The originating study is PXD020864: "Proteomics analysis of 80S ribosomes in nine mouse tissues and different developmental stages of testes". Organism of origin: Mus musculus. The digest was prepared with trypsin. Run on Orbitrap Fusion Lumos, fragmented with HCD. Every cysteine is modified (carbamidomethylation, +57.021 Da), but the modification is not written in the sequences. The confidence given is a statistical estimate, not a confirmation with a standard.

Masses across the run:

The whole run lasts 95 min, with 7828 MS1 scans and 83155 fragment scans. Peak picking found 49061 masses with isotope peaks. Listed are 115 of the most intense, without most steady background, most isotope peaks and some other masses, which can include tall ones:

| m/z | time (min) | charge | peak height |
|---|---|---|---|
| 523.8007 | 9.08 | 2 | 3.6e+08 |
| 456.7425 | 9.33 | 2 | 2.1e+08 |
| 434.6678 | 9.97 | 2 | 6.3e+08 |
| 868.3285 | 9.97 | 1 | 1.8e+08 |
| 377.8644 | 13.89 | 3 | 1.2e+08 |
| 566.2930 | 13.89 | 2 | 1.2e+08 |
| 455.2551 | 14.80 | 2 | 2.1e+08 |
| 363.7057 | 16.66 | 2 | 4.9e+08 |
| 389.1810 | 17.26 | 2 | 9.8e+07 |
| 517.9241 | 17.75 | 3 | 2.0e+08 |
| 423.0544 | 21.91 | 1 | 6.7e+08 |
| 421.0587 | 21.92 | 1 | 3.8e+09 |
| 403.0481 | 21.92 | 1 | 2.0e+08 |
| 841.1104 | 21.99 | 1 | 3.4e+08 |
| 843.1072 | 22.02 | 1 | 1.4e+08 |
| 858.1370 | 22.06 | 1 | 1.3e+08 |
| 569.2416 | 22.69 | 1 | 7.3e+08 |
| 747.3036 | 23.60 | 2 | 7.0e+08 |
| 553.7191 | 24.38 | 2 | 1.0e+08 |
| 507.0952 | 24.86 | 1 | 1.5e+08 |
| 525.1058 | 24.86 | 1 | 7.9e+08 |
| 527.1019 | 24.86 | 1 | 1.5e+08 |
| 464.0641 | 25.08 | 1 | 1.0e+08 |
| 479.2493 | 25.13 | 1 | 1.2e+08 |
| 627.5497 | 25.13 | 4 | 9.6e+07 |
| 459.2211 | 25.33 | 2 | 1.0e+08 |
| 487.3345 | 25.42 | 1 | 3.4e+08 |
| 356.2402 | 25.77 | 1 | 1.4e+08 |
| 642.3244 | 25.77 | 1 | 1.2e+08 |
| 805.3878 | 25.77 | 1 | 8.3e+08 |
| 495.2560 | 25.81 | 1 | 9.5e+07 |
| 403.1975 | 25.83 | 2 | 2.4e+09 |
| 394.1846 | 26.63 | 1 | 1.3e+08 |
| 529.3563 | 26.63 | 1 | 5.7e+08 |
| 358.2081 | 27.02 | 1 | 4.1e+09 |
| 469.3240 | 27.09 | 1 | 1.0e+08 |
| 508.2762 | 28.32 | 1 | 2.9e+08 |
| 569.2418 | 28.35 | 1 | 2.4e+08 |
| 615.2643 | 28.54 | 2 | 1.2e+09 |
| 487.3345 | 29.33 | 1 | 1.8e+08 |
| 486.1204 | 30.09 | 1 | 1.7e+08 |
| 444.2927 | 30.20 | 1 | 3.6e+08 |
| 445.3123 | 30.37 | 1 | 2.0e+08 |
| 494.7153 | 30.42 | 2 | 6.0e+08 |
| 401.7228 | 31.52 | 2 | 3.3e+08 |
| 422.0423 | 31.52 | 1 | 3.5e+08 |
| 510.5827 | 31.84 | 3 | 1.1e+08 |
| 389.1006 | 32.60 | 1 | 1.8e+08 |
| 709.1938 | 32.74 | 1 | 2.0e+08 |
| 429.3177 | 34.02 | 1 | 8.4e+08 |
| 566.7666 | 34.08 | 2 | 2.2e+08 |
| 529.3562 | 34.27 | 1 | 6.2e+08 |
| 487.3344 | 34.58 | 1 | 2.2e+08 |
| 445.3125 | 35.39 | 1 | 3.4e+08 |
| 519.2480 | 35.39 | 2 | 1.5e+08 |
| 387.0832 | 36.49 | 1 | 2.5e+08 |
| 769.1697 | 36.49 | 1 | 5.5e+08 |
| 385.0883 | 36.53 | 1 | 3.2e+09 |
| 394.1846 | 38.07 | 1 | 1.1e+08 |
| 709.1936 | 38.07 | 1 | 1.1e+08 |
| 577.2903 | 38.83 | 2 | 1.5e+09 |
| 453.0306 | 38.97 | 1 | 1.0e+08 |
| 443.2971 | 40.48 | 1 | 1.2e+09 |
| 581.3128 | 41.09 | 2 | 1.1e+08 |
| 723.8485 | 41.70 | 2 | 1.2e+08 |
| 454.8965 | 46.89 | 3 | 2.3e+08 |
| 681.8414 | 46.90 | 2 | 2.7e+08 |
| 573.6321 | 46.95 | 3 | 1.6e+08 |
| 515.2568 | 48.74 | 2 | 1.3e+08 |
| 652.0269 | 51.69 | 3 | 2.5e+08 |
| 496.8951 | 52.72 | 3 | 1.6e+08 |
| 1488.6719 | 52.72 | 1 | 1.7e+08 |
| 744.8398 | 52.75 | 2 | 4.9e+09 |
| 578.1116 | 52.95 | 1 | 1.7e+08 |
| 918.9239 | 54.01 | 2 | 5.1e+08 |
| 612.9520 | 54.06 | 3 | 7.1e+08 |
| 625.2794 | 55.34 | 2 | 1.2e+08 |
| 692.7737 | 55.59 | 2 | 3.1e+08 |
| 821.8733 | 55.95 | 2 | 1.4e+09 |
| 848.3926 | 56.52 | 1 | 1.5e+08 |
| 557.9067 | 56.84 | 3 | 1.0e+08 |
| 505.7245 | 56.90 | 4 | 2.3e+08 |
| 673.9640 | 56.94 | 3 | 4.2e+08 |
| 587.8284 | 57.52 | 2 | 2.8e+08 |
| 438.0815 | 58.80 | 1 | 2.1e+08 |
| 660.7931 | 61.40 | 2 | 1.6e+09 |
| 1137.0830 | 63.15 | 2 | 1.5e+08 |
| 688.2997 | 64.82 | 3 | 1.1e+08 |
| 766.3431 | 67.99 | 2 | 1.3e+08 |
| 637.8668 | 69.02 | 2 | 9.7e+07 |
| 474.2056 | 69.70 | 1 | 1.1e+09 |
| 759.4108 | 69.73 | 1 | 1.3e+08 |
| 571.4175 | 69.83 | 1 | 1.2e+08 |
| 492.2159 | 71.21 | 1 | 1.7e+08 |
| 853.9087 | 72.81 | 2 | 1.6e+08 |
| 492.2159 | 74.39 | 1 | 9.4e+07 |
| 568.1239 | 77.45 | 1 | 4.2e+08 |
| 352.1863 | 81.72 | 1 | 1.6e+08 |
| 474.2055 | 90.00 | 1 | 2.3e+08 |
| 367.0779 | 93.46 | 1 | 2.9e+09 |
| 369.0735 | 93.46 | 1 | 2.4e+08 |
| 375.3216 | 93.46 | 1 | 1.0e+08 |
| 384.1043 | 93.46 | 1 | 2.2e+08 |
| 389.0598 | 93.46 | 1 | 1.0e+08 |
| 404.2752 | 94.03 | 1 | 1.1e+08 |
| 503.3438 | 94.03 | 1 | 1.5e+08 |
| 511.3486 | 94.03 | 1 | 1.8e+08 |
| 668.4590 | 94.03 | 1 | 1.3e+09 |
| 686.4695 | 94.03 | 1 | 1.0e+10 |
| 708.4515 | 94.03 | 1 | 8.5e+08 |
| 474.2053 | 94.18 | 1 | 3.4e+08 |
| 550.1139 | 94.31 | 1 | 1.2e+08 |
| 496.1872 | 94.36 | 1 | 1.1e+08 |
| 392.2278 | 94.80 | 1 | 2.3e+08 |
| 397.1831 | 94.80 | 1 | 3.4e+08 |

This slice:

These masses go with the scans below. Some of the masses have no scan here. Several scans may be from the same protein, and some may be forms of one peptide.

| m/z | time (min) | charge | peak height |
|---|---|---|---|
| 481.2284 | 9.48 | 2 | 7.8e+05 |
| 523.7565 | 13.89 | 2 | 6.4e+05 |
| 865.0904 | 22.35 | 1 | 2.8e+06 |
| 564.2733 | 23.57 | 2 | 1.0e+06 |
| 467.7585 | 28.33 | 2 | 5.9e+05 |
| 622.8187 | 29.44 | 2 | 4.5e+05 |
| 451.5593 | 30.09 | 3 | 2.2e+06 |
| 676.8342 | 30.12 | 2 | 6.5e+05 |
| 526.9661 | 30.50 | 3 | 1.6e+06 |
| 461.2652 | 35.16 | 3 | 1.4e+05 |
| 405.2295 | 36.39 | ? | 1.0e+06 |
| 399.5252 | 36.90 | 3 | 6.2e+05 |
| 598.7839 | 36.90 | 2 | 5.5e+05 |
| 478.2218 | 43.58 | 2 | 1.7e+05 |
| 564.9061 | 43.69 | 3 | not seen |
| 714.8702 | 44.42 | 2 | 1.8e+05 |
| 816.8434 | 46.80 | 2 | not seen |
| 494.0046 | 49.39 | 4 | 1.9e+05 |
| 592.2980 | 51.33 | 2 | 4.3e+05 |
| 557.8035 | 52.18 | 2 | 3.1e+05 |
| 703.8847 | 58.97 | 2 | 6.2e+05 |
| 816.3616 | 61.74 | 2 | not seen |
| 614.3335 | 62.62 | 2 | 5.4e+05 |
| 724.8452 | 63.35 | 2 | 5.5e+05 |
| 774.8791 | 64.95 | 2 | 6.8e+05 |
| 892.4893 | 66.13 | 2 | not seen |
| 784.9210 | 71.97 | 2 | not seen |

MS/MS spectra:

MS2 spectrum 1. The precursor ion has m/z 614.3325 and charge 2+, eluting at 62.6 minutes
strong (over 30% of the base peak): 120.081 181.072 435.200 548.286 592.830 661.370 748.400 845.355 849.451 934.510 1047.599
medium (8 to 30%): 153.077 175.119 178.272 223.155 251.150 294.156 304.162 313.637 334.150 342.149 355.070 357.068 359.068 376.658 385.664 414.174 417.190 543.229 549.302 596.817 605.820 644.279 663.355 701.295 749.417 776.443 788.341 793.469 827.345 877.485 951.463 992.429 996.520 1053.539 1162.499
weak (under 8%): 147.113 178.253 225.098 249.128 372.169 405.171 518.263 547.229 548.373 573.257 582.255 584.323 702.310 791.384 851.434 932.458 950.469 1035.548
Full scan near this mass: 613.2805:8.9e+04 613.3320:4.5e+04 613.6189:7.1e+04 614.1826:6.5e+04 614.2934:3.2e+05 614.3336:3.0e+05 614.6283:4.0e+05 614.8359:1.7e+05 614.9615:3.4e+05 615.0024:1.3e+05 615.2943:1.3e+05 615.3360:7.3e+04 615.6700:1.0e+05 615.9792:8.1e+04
Putative peptide: (+43.01)-HLGTLNFGGIR (prob. 0.80)
From: V-type proton ATPase 116 kDa subunit a 1 (Atp6v0a1, Q9Z1G4), if the peptide is right
Fragment matches:
imm F	120.081
a1	153.077
y1	175.119
b1	181.072
b2	294.156
b10-H2O^2	518.263
p-NH3^2	605.820
y6	663.355
y7	776.443
y8	877.485
y9	934.510
b10-H2O	1035.548
y10	1047.599
b10	1053.539

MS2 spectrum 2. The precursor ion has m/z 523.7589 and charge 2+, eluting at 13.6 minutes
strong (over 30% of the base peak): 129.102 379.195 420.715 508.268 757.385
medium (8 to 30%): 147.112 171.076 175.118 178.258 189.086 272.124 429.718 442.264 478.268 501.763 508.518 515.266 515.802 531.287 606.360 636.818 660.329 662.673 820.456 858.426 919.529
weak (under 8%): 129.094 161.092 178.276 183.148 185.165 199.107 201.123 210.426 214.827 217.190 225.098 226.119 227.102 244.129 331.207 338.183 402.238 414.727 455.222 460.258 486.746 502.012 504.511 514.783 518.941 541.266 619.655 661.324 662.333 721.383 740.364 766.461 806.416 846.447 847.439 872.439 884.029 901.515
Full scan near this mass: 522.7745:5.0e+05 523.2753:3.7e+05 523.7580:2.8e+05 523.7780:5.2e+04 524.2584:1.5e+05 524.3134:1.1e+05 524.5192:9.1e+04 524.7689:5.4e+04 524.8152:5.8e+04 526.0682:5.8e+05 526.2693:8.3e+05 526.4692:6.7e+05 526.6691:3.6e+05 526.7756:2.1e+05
Putative peptide: TSTPEEAGVR (prob. 0.99)
From: Phospholipid transfer protein C2CD2L (C2cd2l, Q80X80)
Fragment matches:
a2	161.092
b2-H2O	171.076
y1	175.118
b2	189.086
internal TP	199.107
internal PE	227.102
b3-H2O	272.124
y3	331.207
y7^2	379.195
y8-H2O^2	420.715
y8^2	429.718
y5	531.287
y6	660.329
y7	757.385
y8	858.426

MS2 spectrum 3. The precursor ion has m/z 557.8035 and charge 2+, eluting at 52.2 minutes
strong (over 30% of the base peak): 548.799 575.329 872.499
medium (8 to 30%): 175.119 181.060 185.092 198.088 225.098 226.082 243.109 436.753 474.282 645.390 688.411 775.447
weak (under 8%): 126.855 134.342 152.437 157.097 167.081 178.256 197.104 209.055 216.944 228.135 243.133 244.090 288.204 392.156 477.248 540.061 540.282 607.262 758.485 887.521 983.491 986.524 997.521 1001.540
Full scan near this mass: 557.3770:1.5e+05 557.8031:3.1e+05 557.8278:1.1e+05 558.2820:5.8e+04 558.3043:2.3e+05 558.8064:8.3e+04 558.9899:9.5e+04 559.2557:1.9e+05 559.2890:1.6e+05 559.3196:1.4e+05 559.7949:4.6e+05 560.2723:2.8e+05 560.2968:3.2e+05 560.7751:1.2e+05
Putative peptide: QNPSITWIR (prob. 0.99)
From: Neuroplastin (Nptn, P97300)
Fragment matches:
internal PS-CO	157.097
internal PS-H2O	167.081
y1	175.119
internal PS	185.092
b2-H2O	225.098
b2-NH3	226.082
b2	243.109
y2	288.204
y7^2	436.753
y3	474.282
b5	540.282
p-H2O^2	548.799
y4	575.329
y5	688.411
y6	775.447
y7	872.499

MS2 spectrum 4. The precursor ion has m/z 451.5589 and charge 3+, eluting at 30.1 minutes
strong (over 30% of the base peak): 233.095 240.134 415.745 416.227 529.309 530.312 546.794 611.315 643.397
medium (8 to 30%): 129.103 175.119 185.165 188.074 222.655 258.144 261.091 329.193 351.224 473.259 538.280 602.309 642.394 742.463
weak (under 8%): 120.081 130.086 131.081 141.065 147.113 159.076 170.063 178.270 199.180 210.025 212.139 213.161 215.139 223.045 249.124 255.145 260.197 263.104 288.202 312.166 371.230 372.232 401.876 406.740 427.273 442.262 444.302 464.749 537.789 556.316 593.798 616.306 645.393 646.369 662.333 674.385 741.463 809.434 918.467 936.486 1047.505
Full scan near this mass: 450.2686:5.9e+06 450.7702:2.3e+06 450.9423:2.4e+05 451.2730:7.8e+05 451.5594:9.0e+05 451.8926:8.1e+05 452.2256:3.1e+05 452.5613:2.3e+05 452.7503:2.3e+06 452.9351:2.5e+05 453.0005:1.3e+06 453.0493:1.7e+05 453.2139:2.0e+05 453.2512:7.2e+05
Putative peptide: MEFDEKELRR (prob. 0.99)
From: Dynamin-1 (Dnm1, P39053)
Fragment matches:
imm F	120.081
y1	175.119
y3^2	222.655
a2	233.095
b2	261.091
internal FD	263.104
y5^2	351.224
y6-H2O^2	406.740
y6^2	415.745
y3-NH3	427.273
y3	444.302
y7-NH3^2	464.749
y7^2	473.259
y8-H2O^2	537.789
y8-NH3^2	538.280
y8^2	546.794
y4-NH3	556.316
y9-H2O^2	602.309
y9^2	611.315
Probable second peptide in the scan: GTVLLSGPR (2+), giving b2 159.076, b3 258.144, y3 329.193, b4 371.230, y4 416.227, y5 529.309, y6 642.394, y7 741.463

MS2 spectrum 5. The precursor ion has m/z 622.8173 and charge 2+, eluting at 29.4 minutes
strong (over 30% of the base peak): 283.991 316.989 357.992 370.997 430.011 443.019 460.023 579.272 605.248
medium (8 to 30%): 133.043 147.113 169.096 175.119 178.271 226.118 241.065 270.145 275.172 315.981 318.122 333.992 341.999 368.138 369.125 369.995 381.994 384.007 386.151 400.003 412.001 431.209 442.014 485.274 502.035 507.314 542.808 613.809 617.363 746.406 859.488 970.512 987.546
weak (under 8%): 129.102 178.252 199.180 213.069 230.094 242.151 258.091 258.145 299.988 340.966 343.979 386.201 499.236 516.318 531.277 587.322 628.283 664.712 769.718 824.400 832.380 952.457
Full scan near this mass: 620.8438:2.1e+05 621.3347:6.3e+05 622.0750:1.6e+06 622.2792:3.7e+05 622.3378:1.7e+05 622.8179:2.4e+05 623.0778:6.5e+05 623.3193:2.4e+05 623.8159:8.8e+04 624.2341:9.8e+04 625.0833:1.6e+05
Putative peptide: CPQLETLQQK (prob. 0.99)
From: Huntingtin-associated protein 1 (Hap1, O35668)
Fragment matches:
y1-H2O	129.102
a1	133.043
y1	147.113
a2	230.094
b2	258.091
y2-NH3	258.145
y2	275.172
b3-H2O	368.138
b3-NH3	369.125
b3	386.151
y3-NH3	386.201
y8-H2O^2	485.274
b4	499.236
y4	516.318
y9^2	542.808
p-H2O^2	613.809
y5	617.363
b5	628.283
y6	746.406
b7-H2O	824.400
y7	859.488
b8-H2O	952.457
y8-NH3	970.512
y8	987.546

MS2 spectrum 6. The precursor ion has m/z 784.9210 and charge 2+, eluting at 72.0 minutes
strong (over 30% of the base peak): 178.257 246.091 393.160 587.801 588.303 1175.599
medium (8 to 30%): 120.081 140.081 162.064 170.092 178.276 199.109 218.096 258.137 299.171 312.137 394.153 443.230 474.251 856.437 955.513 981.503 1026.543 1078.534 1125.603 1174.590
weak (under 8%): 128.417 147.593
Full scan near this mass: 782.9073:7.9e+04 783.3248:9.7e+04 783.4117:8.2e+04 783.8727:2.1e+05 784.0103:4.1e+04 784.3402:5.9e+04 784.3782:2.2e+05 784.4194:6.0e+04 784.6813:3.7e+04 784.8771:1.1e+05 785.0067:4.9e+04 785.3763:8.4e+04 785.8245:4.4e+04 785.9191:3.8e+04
Putative peptide: TPLMVAVGLPDPAMR isolated at M+1 (prob. 0.90)
From: Ankyrin repeat domain-containing protein 63 (Ankrd63, A2ARS0)
Fragment matches:
b2	199.109
b4	443.230
y4	474.251
y8	856.437
y9	955.513
y10	1026.543
y11	1125.603

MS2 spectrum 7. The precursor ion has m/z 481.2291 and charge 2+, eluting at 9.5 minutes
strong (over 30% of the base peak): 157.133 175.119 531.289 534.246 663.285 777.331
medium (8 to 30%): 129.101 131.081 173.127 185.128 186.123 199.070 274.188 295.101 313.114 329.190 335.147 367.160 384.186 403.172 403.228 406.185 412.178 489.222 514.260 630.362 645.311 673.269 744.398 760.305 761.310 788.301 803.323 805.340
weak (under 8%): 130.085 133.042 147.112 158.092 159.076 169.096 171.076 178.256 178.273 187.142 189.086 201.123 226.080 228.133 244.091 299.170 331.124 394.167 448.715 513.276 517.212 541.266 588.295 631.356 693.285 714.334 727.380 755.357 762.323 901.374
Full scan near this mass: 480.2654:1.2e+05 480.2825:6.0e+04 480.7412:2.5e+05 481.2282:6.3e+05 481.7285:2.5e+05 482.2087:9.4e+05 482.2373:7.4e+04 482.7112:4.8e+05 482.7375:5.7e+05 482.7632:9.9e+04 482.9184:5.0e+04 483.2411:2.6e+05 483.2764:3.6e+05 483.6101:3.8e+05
Putative peptide: ALNEQACR (prob. 0.99)
From: Phospholipid transfer protein C2CD2L (C2cd2l, Q80X80)
Fragment matches:
imm C(cam)	133.042
a2	157.133
y1-NH3	158.092
y1	175.119
b2	185.128
b3	299.170
y2	335.147
y3	406.185
y4-NH3	517.212
y4	534.246
y5	663.285
y6-NH3	760.305
y6	777.331
Probable second peptide in the scan: ESNVQEVR (2+), giving y2 274.188, b3 331.124, y3 403.228, y4 531.289, y6 744.398

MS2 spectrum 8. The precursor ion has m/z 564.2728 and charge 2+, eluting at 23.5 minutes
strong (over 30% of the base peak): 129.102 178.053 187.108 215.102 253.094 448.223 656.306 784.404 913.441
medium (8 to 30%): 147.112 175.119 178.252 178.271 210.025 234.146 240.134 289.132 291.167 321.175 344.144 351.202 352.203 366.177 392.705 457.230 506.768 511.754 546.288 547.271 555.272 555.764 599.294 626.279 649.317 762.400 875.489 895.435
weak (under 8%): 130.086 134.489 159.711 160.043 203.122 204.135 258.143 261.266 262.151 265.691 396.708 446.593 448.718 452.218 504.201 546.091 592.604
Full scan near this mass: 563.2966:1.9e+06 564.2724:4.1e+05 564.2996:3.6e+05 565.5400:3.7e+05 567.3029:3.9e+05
Putative peptide: DVEKGFMSSK (prob. 0.99)
From: Dynamin-1 (Dnm1, P39053) (or a close relative)
Fragment matches:
y1-H2O	129.102
y1-NH3	130.086
y1	147.112
a2	187.108
b2	215.102
y2	234.146
internal EK-H2O	240.134
internal EK	258.143
y3	321.175
b3	344.144
y7^2	392.705
y8-H2O^2	448.223
y8-NH3^2	448.718
y4	452.218
y8^2	457.230
y9^2	506.768
p-H2O^2	555.272
p-NH3^2	555.764
y5	599.294
y6	656.306
y7	784.404
y8-H2O	895.435
y8	913.441

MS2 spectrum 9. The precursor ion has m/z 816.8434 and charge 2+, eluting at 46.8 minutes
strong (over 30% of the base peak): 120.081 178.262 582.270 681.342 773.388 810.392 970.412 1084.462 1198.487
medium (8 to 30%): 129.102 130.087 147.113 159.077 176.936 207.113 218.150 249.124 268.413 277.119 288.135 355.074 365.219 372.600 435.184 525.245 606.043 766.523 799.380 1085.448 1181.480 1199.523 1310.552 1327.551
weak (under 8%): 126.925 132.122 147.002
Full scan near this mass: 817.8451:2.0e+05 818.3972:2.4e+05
Putative peptide: ASFENNCEVGCFAK (prob. 0.99)
From: Eukaryotic translation initiation factor 6 (Eif6, O55135)
Fragment matches:
imm F	120.081
y1-H2O	129.102
y1-NH3	130.087
y1	147.113
b2	159.077
y2	218.150
internal FE-CO	249.124
internal FE	277.119
b3-H2O	288.135
y3	365.219
b4	435.184
y4	525.245
y5	582.270
y6	681.342
y7	810.392
y8	970.412
y9	1084.462
y10-NH3	1181.480
y10	1198.487
y11	1327.551

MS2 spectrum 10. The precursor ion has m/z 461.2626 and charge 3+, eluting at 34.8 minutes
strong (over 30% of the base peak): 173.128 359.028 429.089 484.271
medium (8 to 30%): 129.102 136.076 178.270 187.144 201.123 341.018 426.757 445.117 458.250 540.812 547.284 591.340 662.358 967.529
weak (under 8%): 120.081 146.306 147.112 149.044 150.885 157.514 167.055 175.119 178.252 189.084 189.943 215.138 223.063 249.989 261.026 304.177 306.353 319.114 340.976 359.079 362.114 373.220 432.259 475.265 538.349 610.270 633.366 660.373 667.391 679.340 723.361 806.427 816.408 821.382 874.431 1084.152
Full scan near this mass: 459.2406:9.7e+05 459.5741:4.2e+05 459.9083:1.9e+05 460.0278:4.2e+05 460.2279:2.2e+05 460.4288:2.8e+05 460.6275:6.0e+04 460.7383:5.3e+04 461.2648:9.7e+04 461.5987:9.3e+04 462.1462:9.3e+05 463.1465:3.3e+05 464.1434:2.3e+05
Putative peptide: SLTIN(+0.98)GKEHLLR (prob. 0.99)
From: Isoform B of DnaJ homolog subfamily B member 6 (Dnajb6, O54946-2)
Fragment matches:
a2	173.128
y1	175.119
b2	201.123
y7^2	426.757
y8-H2O^2	475.265
y8^2	484.271
y4	538.349
y9^2	540.812
y10^2	591.340
y5	667.391
y8	967.529

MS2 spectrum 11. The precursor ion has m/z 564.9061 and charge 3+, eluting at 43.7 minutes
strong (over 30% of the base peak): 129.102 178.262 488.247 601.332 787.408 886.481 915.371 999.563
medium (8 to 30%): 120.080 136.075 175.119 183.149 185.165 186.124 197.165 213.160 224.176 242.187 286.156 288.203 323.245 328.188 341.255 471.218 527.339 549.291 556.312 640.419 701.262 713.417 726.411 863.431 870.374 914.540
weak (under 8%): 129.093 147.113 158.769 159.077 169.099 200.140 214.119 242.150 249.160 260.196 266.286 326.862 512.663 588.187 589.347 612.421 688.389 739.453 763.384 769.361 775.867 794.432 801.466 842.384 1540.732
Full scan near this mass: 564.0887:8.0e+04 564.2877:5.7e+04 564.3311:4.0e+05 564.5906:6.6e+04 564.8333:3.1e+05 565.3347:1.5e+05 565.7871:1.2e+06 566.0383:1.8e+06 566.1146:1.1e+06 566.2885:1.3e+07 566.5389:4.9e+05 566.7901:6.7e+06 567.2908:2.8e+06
Putative peptide: unknown

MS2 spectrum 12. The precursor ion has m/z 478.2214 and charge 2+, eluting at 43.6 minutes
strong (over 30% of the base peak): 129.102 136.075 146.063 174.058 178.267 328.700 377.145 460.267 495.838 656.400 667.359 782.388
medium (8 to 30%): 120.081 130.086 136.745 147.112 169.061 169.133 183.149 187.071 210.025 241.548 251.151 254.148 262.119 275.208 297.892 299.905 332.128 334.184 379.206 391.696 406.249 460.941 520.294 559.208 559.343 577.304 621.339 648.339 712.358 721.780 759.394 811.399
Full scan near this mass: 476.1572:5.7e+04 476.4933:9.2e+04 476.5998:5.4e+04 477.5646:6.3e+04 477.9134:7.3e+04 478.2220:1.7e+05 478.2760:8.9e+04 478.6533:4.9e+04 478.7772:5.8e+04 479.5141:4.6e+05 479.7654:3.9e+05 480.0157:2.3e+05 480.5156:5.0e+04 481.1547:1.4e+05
Putative peptide: (+42.01)-MDFNMKK (prob. 0.99)
From: Endophilin-B2 (Sh3glb2, Q8R3V5)
Fragment matches:
imm F	120.081
y1-H2O	129.102
y1-NH3	130.086
a1	146.063
y1	147.112
b1	174.058
y2	275.208
y5^2	334.184
internal DFN	377.145
y6^2	391.696
y3	406.249
y4	520.294
y5	667.359
y6	782.388
Probable second peptide in the scan: IHQIEYAMEAVK (3+), giving b2 251.151, b3 379.206, y5 577.304, b5 621.339, y6 648.339, y7 811.399

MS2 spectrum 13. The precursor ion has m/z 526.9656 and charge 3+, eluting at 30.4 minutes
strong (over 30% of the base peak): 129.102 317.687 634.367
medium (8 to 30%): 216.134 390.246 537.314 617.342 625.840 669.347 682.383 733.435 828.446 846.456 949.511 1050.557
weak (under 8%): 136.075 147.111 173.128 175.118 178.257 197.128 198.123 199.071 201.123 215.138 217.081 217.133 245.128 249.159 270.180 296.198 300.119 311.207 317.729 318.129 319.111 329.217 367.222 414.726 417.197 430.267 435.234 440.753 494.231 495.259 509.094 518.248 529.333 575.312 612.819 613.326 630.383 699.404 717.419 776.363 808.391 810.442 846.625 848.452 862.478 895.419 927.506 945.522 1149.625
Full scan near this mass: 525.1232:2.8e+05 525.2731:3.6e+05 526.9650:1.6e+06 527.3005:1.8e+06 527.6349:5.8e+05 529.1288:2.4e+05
Putative peptide: SKITVTSEVPFSKR (prob. 0.99)
From: Large ribosomal subunit protein eL22 (Rpl22, P67984)
Fragment matches:
internal TV-CO	173.128
y1	175.118
internal VP	197.128
b2-H2O	198.123
internal SE-H2O	199.071
internal TV	201.123
internal IT	215.138
b2	216.134
internal SE	217.081
internal PF-CO	217.133
internal PF	245.128
internal TSE-H2O	300.119
b3-H2O	311.207
y5^2	317.687
internal TSE	318.129
b3	329.217
y6^2	367.222
y3	390.246
b8-H2O^2	414.726
internal VTSE	417.197
b4	430.267
b5	529.333
y4	537.314
y10^2	575.312
y5-NH3	617.342
y11^2	625.840
b6	630.383
y5	634.367
y12^2	682.383
b7-H2O	699.404
b7	717.419
y6	733.435
b8-H2O	828.446
b8	846.456
y7	862.478
b9-H2O	927.506
b9	945.522
y8	949.511
y9	1050.557
y10	1149.625

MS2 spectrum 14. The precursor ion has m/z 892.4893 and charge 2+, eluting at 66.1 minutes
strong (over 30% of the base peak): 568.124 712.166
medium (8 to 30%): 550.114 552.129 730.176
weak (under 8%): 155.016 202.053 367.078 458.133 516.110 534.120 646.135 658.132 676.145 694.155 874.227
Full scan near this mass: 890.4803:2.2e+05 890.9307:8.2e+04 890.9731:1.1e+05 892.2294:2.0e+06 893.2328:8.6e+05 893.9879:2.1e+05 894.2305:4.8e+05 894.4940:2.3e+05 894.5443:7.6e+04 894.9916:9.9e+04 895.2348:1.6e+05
Putative peptide: SWDTKPGLLVGVPGMVK (prob. 0.60)
From: Glutathione hydrolase 7 (Ggt7, Q99JP7), if the peptide is right
Fragment matches: no ion series assigned

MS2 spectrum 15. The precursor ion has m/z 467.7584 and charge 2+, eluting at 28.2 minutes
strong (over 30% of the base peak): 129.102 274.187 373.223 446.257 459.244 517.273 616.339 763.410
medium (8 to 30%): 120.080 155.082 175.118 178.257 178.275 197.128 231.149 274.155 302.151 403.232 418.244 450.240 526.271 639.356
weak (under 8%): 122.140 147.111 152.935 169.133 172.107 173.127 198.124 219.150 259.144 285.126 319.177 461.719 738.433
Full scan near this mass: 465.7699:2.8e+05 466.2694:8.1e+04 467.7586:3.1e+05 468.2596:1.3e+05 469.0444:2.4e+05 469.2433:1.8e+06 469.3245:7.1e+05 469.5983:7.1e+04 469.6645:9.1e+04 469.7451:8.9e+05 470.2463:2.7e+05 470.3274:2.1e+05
Putative peptide: (+43.01)-KFVNEVR (prob. 0.85)
From: V-type proton ATPase 116 kDa subunit a 1 (Atp6v0a1, Q9Z1G4) (or a close relative)
Fragment matches:
imm F	120.080
b1	172.107
y1	175.118
y4^2	259.144
y2	274.187
b2-NH3	302.151
b2	319.177
y3	403.232
b3	418.244
p-NH3^2	459.244
y4	517.273
y5	616.339
y6	763.410

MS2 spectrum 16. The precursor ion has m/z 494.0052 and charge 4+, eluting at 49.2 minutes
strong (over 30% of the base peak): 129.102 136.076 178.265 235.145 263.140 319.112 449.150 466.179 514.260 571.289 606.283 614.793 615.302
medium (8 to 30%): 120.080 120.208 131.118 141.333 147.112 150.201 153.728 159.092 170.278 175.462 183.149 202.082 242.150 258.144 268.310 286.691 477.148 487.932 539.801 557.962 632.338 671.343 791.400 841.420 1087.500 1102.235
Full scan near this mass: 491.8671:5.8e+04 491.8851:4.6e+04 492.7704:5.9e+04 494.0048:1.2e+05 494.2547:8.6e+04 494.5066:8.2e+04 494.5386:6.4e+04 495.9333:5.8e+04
Putative peptide: YVLQQLSNWQDAHSKR (prob. 0.90)
From: Huntingtin-associated protein 1 (Hap1, O35668)
Fragment matches:
imm Y	136.076
imm W	159.092
a2	235.145
b2	263.140
y8^2	514.260
y9^2	571.289
y10-NH3^2	606.283
y10^2	614.793
b5-NH3	615.302
b5	632.338
y11^2	671.343
y7	841.420

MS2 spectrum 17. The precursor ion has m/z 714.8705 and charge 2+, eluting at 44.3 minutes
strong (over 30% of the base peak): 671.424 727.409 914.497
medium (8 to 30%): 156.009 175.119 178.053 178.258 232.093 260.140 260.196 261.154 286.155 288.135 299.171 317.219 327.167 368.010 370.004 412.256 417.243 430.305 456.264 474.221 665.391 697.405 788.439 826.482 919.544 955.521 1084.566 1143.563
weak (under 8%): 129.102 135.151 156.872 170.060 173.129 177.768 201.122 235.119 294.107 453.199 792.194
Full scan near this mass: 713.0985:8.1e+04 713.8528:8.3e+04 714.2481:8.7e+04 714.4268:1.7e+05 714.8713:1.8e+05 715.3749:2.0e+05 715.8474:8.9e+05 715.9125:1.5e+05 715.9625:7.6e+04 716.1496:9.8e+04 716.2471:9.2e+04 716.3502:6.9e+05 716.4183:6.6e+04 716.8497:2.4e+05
Putative peptide: SGSLEEVPNVGVNK (prob. 0.99)
From: Biliverdin reductase A (Blvra, Q9CY64)
Fragment matches:
y1-H2O	129.102
b3	232.093
y2	261.154
b4-H2O	327.167
y4	417.243
b5	474.221
y7	727.409
y8	826.482
y9	955.521
y10	1084.566

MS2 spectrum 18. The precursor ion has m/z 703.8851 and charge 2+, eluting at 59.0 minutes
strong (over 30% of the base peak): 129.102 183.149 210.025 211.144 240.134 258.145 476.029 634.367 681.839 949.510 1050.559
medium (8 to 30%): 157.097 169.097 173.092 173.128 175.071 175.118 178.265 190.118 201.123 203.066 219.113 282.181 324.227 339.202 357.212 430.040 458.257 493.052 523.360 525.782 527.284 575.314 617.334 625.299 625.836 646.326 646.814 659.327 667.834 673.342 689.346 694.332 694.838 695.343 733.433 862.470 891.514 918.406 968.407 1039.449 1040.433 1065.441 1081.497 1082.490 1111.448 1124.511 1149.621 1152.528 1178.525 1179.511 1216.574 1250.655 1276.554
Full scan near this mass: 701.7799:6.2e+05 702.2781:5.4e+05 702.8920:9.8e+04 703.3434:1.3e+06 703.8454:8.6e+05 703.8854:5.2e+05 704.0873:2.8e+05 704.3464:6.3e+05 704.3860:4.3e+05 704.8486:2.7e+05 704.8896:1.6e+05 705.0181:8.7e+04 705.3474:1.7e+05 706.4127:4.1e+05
Relative to scan 13, this peptide measures about 172.12 Da lighter. The peaks in common include scan 13's y5, y6, y7, y8, y9, y10, y10^2 and y11^2. Shifted by that mass: that scan's b3 to 157.097 (b1 here), b4 to 258.145 (b2 here), b5 to 357.212 (b3 here), b6 to 458.257 (b4 here).
Putative peptide: (+43.01)-ITVTSEVPFSKR (prob. 0.85)
From: Large ribosomal subunit protein eL22 (Rpl22, P67984)
Fragment matches:
a1	129.102
b1	157.097
internal TV-CO	173.128
y1	175.118
internal TV	201.123
b2-H2O	240.134
b2	258.145
b3-H2O	339.202
b3	357.212
b4	458.257
y9^2	525.782
b5-H2O	527.284
y10^2	575.314
y5-NH3	617.334
y11^2	625.836
y5	634.367
y6	733.433
y7	862.470
y8	949.510
y9	1050.559
y10	1149.621
y11	1250.655

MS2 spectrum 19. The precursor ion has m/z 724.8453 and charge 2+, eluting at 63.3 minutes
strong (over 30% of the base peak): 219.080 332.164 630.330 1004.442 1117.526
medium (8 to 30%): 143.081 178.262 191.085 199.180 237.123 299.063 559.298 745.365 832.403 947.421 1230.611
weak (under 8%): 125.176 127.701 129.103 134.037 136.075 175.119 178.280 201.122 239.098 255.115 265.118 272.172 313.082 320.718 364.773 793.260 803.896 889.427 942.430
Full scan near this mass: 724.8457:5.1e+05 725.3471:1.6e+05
Putative peptide: SMIIGDSDAPWTR (prob. 0.99)
From: Huntingtin-associated protein 1 (Hap1, O35668)
Fragment matches:
y1	175.119
a2	191.085
b2	219.080
b3	332.164
y4	559.298
y5	630.330
y6	745.365
y8	947.421
y9	1004.442
y10	1117.526
y11	1230.611

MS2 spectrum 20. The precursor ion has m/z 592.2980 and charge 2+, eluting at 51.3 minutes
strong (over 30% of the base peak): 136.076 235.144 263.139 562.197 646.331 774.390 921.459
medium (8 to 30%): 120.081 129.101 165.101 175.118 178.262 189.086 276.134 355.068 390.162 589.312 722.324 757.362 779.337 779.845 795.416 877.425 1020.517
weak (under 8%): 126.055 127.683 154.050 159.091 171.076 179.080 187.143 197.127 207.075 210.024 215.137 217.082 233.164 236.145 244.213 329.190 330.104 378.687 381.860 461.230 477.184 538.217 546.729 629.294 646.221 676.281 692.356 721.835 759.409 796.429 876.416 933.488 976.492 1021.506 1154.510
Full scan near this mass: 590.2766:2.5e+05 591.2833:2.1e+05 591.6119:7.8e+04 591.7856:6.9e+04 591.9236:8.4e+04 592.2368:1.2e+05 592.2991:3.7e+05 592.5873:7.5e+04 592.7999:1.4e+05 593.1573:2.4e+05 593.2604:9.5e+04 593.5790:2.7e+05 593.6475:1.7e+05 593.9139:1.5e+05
Putative peptide: YVFQGPYGPR (prob. 0.99)
From: Huntingtin-associated protein 1 (Hap1, O35668)
Fragment matches:
imm F	120.081
imm Y	136.076
y1	175.118
a2	235.144
a2 iso1	236.145
b2	263.139
internal FQ	276.134
y3	329.190
y8^2	461.230
y5	589.312
y6-NH3	629.294
y6	646.331
y7-NH3	757.362
y7	774.390
y8	921.459
y9	1020.517

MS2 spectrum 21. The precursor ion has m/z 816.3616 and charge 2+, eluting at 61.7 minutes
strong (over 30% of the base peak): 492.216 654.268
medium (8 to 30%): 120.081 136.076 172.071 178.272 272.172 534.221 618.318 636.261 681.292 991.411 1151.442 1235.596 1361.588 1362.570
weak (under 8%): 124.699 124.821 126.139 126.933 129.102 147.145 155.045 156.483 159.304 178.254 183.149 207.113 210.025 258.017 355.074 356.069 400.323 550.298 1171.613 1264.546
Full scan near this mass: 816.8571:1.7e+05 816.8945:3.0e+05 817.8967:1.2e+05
Putative peptide: GNVPLCSYCVFCR (prob. 0.90)
From: Diacylglycerol kinase epsilon (Dgke, Q9R1C6)
Fragment matches:
imm F	120.081
imm Y	136.076
b2-NH3	155.045
b2	172.071
y10^2	681.292
y7	991.411
y8	1151.442
y10	1361.588

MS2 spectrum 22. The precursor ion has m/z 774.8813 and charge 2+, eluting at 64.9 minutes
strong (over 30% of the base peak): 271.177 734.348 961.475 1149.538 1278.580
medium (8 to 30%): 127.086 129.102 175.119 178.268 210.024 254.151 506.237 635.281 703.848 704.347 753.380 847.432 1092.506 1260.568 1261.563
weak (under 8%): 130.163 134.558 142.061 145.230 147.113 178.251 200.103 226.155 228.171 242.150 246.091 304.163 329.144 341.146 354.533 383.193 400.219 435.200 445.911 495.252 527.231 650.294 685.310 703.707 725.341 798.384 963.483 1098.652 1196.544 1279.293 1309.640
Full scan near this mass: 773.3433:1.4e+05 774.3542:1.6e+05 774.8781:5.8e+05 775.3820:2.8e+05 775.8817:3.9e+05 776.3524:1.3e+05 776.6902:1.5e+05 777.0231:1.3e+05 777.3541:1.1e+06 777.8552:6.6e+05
Putative peptide: VK(+43.01)EGMNIVEAMER (prob. 0.80) / (+43.01)-VKEGMNIVEAMER (prob. 0.10)
From: Peptidyl-prolyl cis-trans isomerase A (Ppia, P17742)
Fragment matches for the first candidate:
y1	175.119
internal MN	246.091
b2-NH3	254.151
b2	271.177
y2	304.163
b3-NH3	383.193
b3	400.219
y3	435.200
y4	506.237
y5	635.281
y12^2	725.341
y6	734.348
b7-NH3	798.384
y7	847.432
y8	961.475
y9	1092.506
y10	1149.538
y11-H2O	1260.568
y11-NH3	1261.563
y11	1278.580

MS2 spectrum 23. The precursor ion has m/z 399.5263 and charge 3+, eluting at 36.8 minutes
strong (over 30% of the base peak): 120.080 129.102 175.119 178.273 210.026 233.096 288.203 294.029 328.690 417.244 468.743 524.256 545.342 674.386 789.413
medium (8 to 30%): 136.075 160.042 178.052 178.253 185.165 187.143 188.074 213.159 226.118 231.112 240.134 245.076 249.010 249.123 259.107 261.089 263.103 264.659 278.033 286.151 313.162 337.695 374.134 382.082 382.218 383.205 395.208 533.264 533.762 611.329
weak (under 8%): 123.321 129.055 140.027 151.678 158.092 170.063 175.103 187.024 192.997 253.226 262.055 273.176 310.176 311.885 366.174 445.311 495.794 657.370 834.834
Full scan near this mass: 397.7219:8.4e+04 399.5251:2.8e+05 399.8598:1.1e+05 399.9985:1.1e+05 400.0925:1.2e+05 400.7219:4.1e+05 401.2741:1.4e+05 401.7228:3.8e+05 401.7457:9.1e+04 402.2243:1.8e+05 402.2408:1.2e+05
Compared with scan 4, this peptide measures about 156.10 Da lighter. Shared peaks include that scan's b2 and y1. Shifted by that mass, divided by the ion's charge: scan 4's y3 to 288.203 (y2 here), y5^2 to 273.176 (y4^2 here), y6^2 to 337.695 (y5^2 here), y7^2 to 395.208 (y6^2 here), y8^2 to 468.743 (y7^2 here).
Putative peptide: MEFDEKELR (prob. 0.99)
From: Dynamin-1 (Dnm1, P39053)
Fragment matches:
imm F	120.080
y1-NH3	158.092
y1	175.119
a2	233.096
internal DE	245.076
b2	261.089
internal FD	263.103
y4-NH3^2	264.659
y4^2	273.176
y2	288.203
y5-H2O^2	328.690
y5^2	337.695
y6^2	395.208
y3	417.244
y7^2	468.743
y8-H2O^2	524.256
y8^2	533.264
y8^2 iso1	533.762
y4	545.342
y5	674.386
y6	789.413

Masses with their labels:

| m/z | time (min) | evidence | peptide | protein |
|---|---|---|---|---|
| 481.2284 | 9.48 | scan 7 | ALNEQACR | C2cd2l |
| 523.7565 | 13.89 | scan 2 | TSTPEEAGVR | C2cd2l |
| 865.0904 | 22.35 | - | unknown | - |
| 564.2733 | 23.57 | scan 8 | DVEKGFMSSK | Dnm1 (or a close relative) |
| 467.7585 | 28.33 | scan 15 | (+43.01)-KFVNEVR | Atp6v0a1 (or a close relative) |
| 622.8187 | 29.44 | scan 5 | CPQLETLQQK | Hap1 |
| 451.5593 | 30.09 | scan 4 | MEFDEKELRR | Dnm1 |
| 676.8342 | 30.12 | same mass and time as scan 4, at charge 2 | MEFDEKELRR | Dnm1 |
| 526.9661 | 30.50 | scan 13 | SKITVTSEVPFSKR | Rpl22 |
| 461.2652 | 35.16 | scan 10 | SLTIN(+0.98)GKEHLLR | Dnajb6 |
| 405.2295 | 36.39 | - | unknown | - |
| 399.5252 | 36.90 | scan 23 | MEFDEKELR | Dnm1 |
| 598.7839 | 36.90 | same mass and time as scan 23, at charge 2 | MEFDEKELR | Dnm1 |
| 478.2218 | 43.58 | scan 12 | (+42.01)-MDFNMKK | Sh3glb2 |
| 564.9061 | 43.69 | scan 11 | unknown | - |
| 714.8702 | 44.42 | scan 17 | SGSLEEVPNVGVNK | Blvra |
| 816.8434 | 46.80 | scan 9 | ASFENNCEVGCFAK | Eif6 |
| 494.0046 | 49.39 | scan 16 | YVLQQLSNWQDAHSKR | Hap1 |
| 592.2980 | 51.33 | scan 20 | YVFQGPYGPR | Hap1 |
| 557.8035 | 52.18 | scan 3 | QNPSITWIR | Nptn |
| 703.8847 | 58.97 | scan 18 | (+43.01)-ITVTSEVPFSKR | Rpl22 |
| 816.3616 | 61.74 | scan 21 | GNVPLCSYCVFCR | Dgke |
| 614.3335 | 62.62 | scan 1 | (+43.01)-HLGTLNFGGIR (uncertain) | Atp6v0a1, if the peptide is right |
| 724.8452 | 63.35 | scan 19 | SMIIGDSDAPWTR | Hap1 |
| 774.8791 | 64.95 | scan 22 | VK(+43.01)EGMNIVEAMER (site uncertain) | Ppia |
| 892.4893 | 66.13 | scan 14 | SWDTKPGLLVGVPGMVK (uncertain) | Ggt7, if the peptide is right |
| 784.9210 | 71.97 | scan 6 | TPLMVAVGLPDPAMR isolated at M+1 | Ankrd63 |

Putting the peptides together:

- Scans 2 and 7: 2 peptides of Phospholipid transfer protein C2CD2L (C2cd2l, Q80X80). These scans cover residues 77-86 and 109-116 of its 706 residues.
- Scans 4, 8 and 23: 3 peptides of Dynamin-1 (Dnm1, P39053). These scans cover residues 377-386 and 574-583 of its 867 residues. 1 of the peptides could also come from a close relative.
- Scans 5, 16, 19 and 20: 4 peptides of Huntingtin-associated protein 1 (Hap1, O35668). These scans cover residues 67-89, 264-273 and 553-568 of its 628 residues.
- Scans 13 and 18: 2 peptides of Large ribosomal subunit protein eL22 (Rpl22, P67984). These scans cover residues 68-81 of its 128 residues.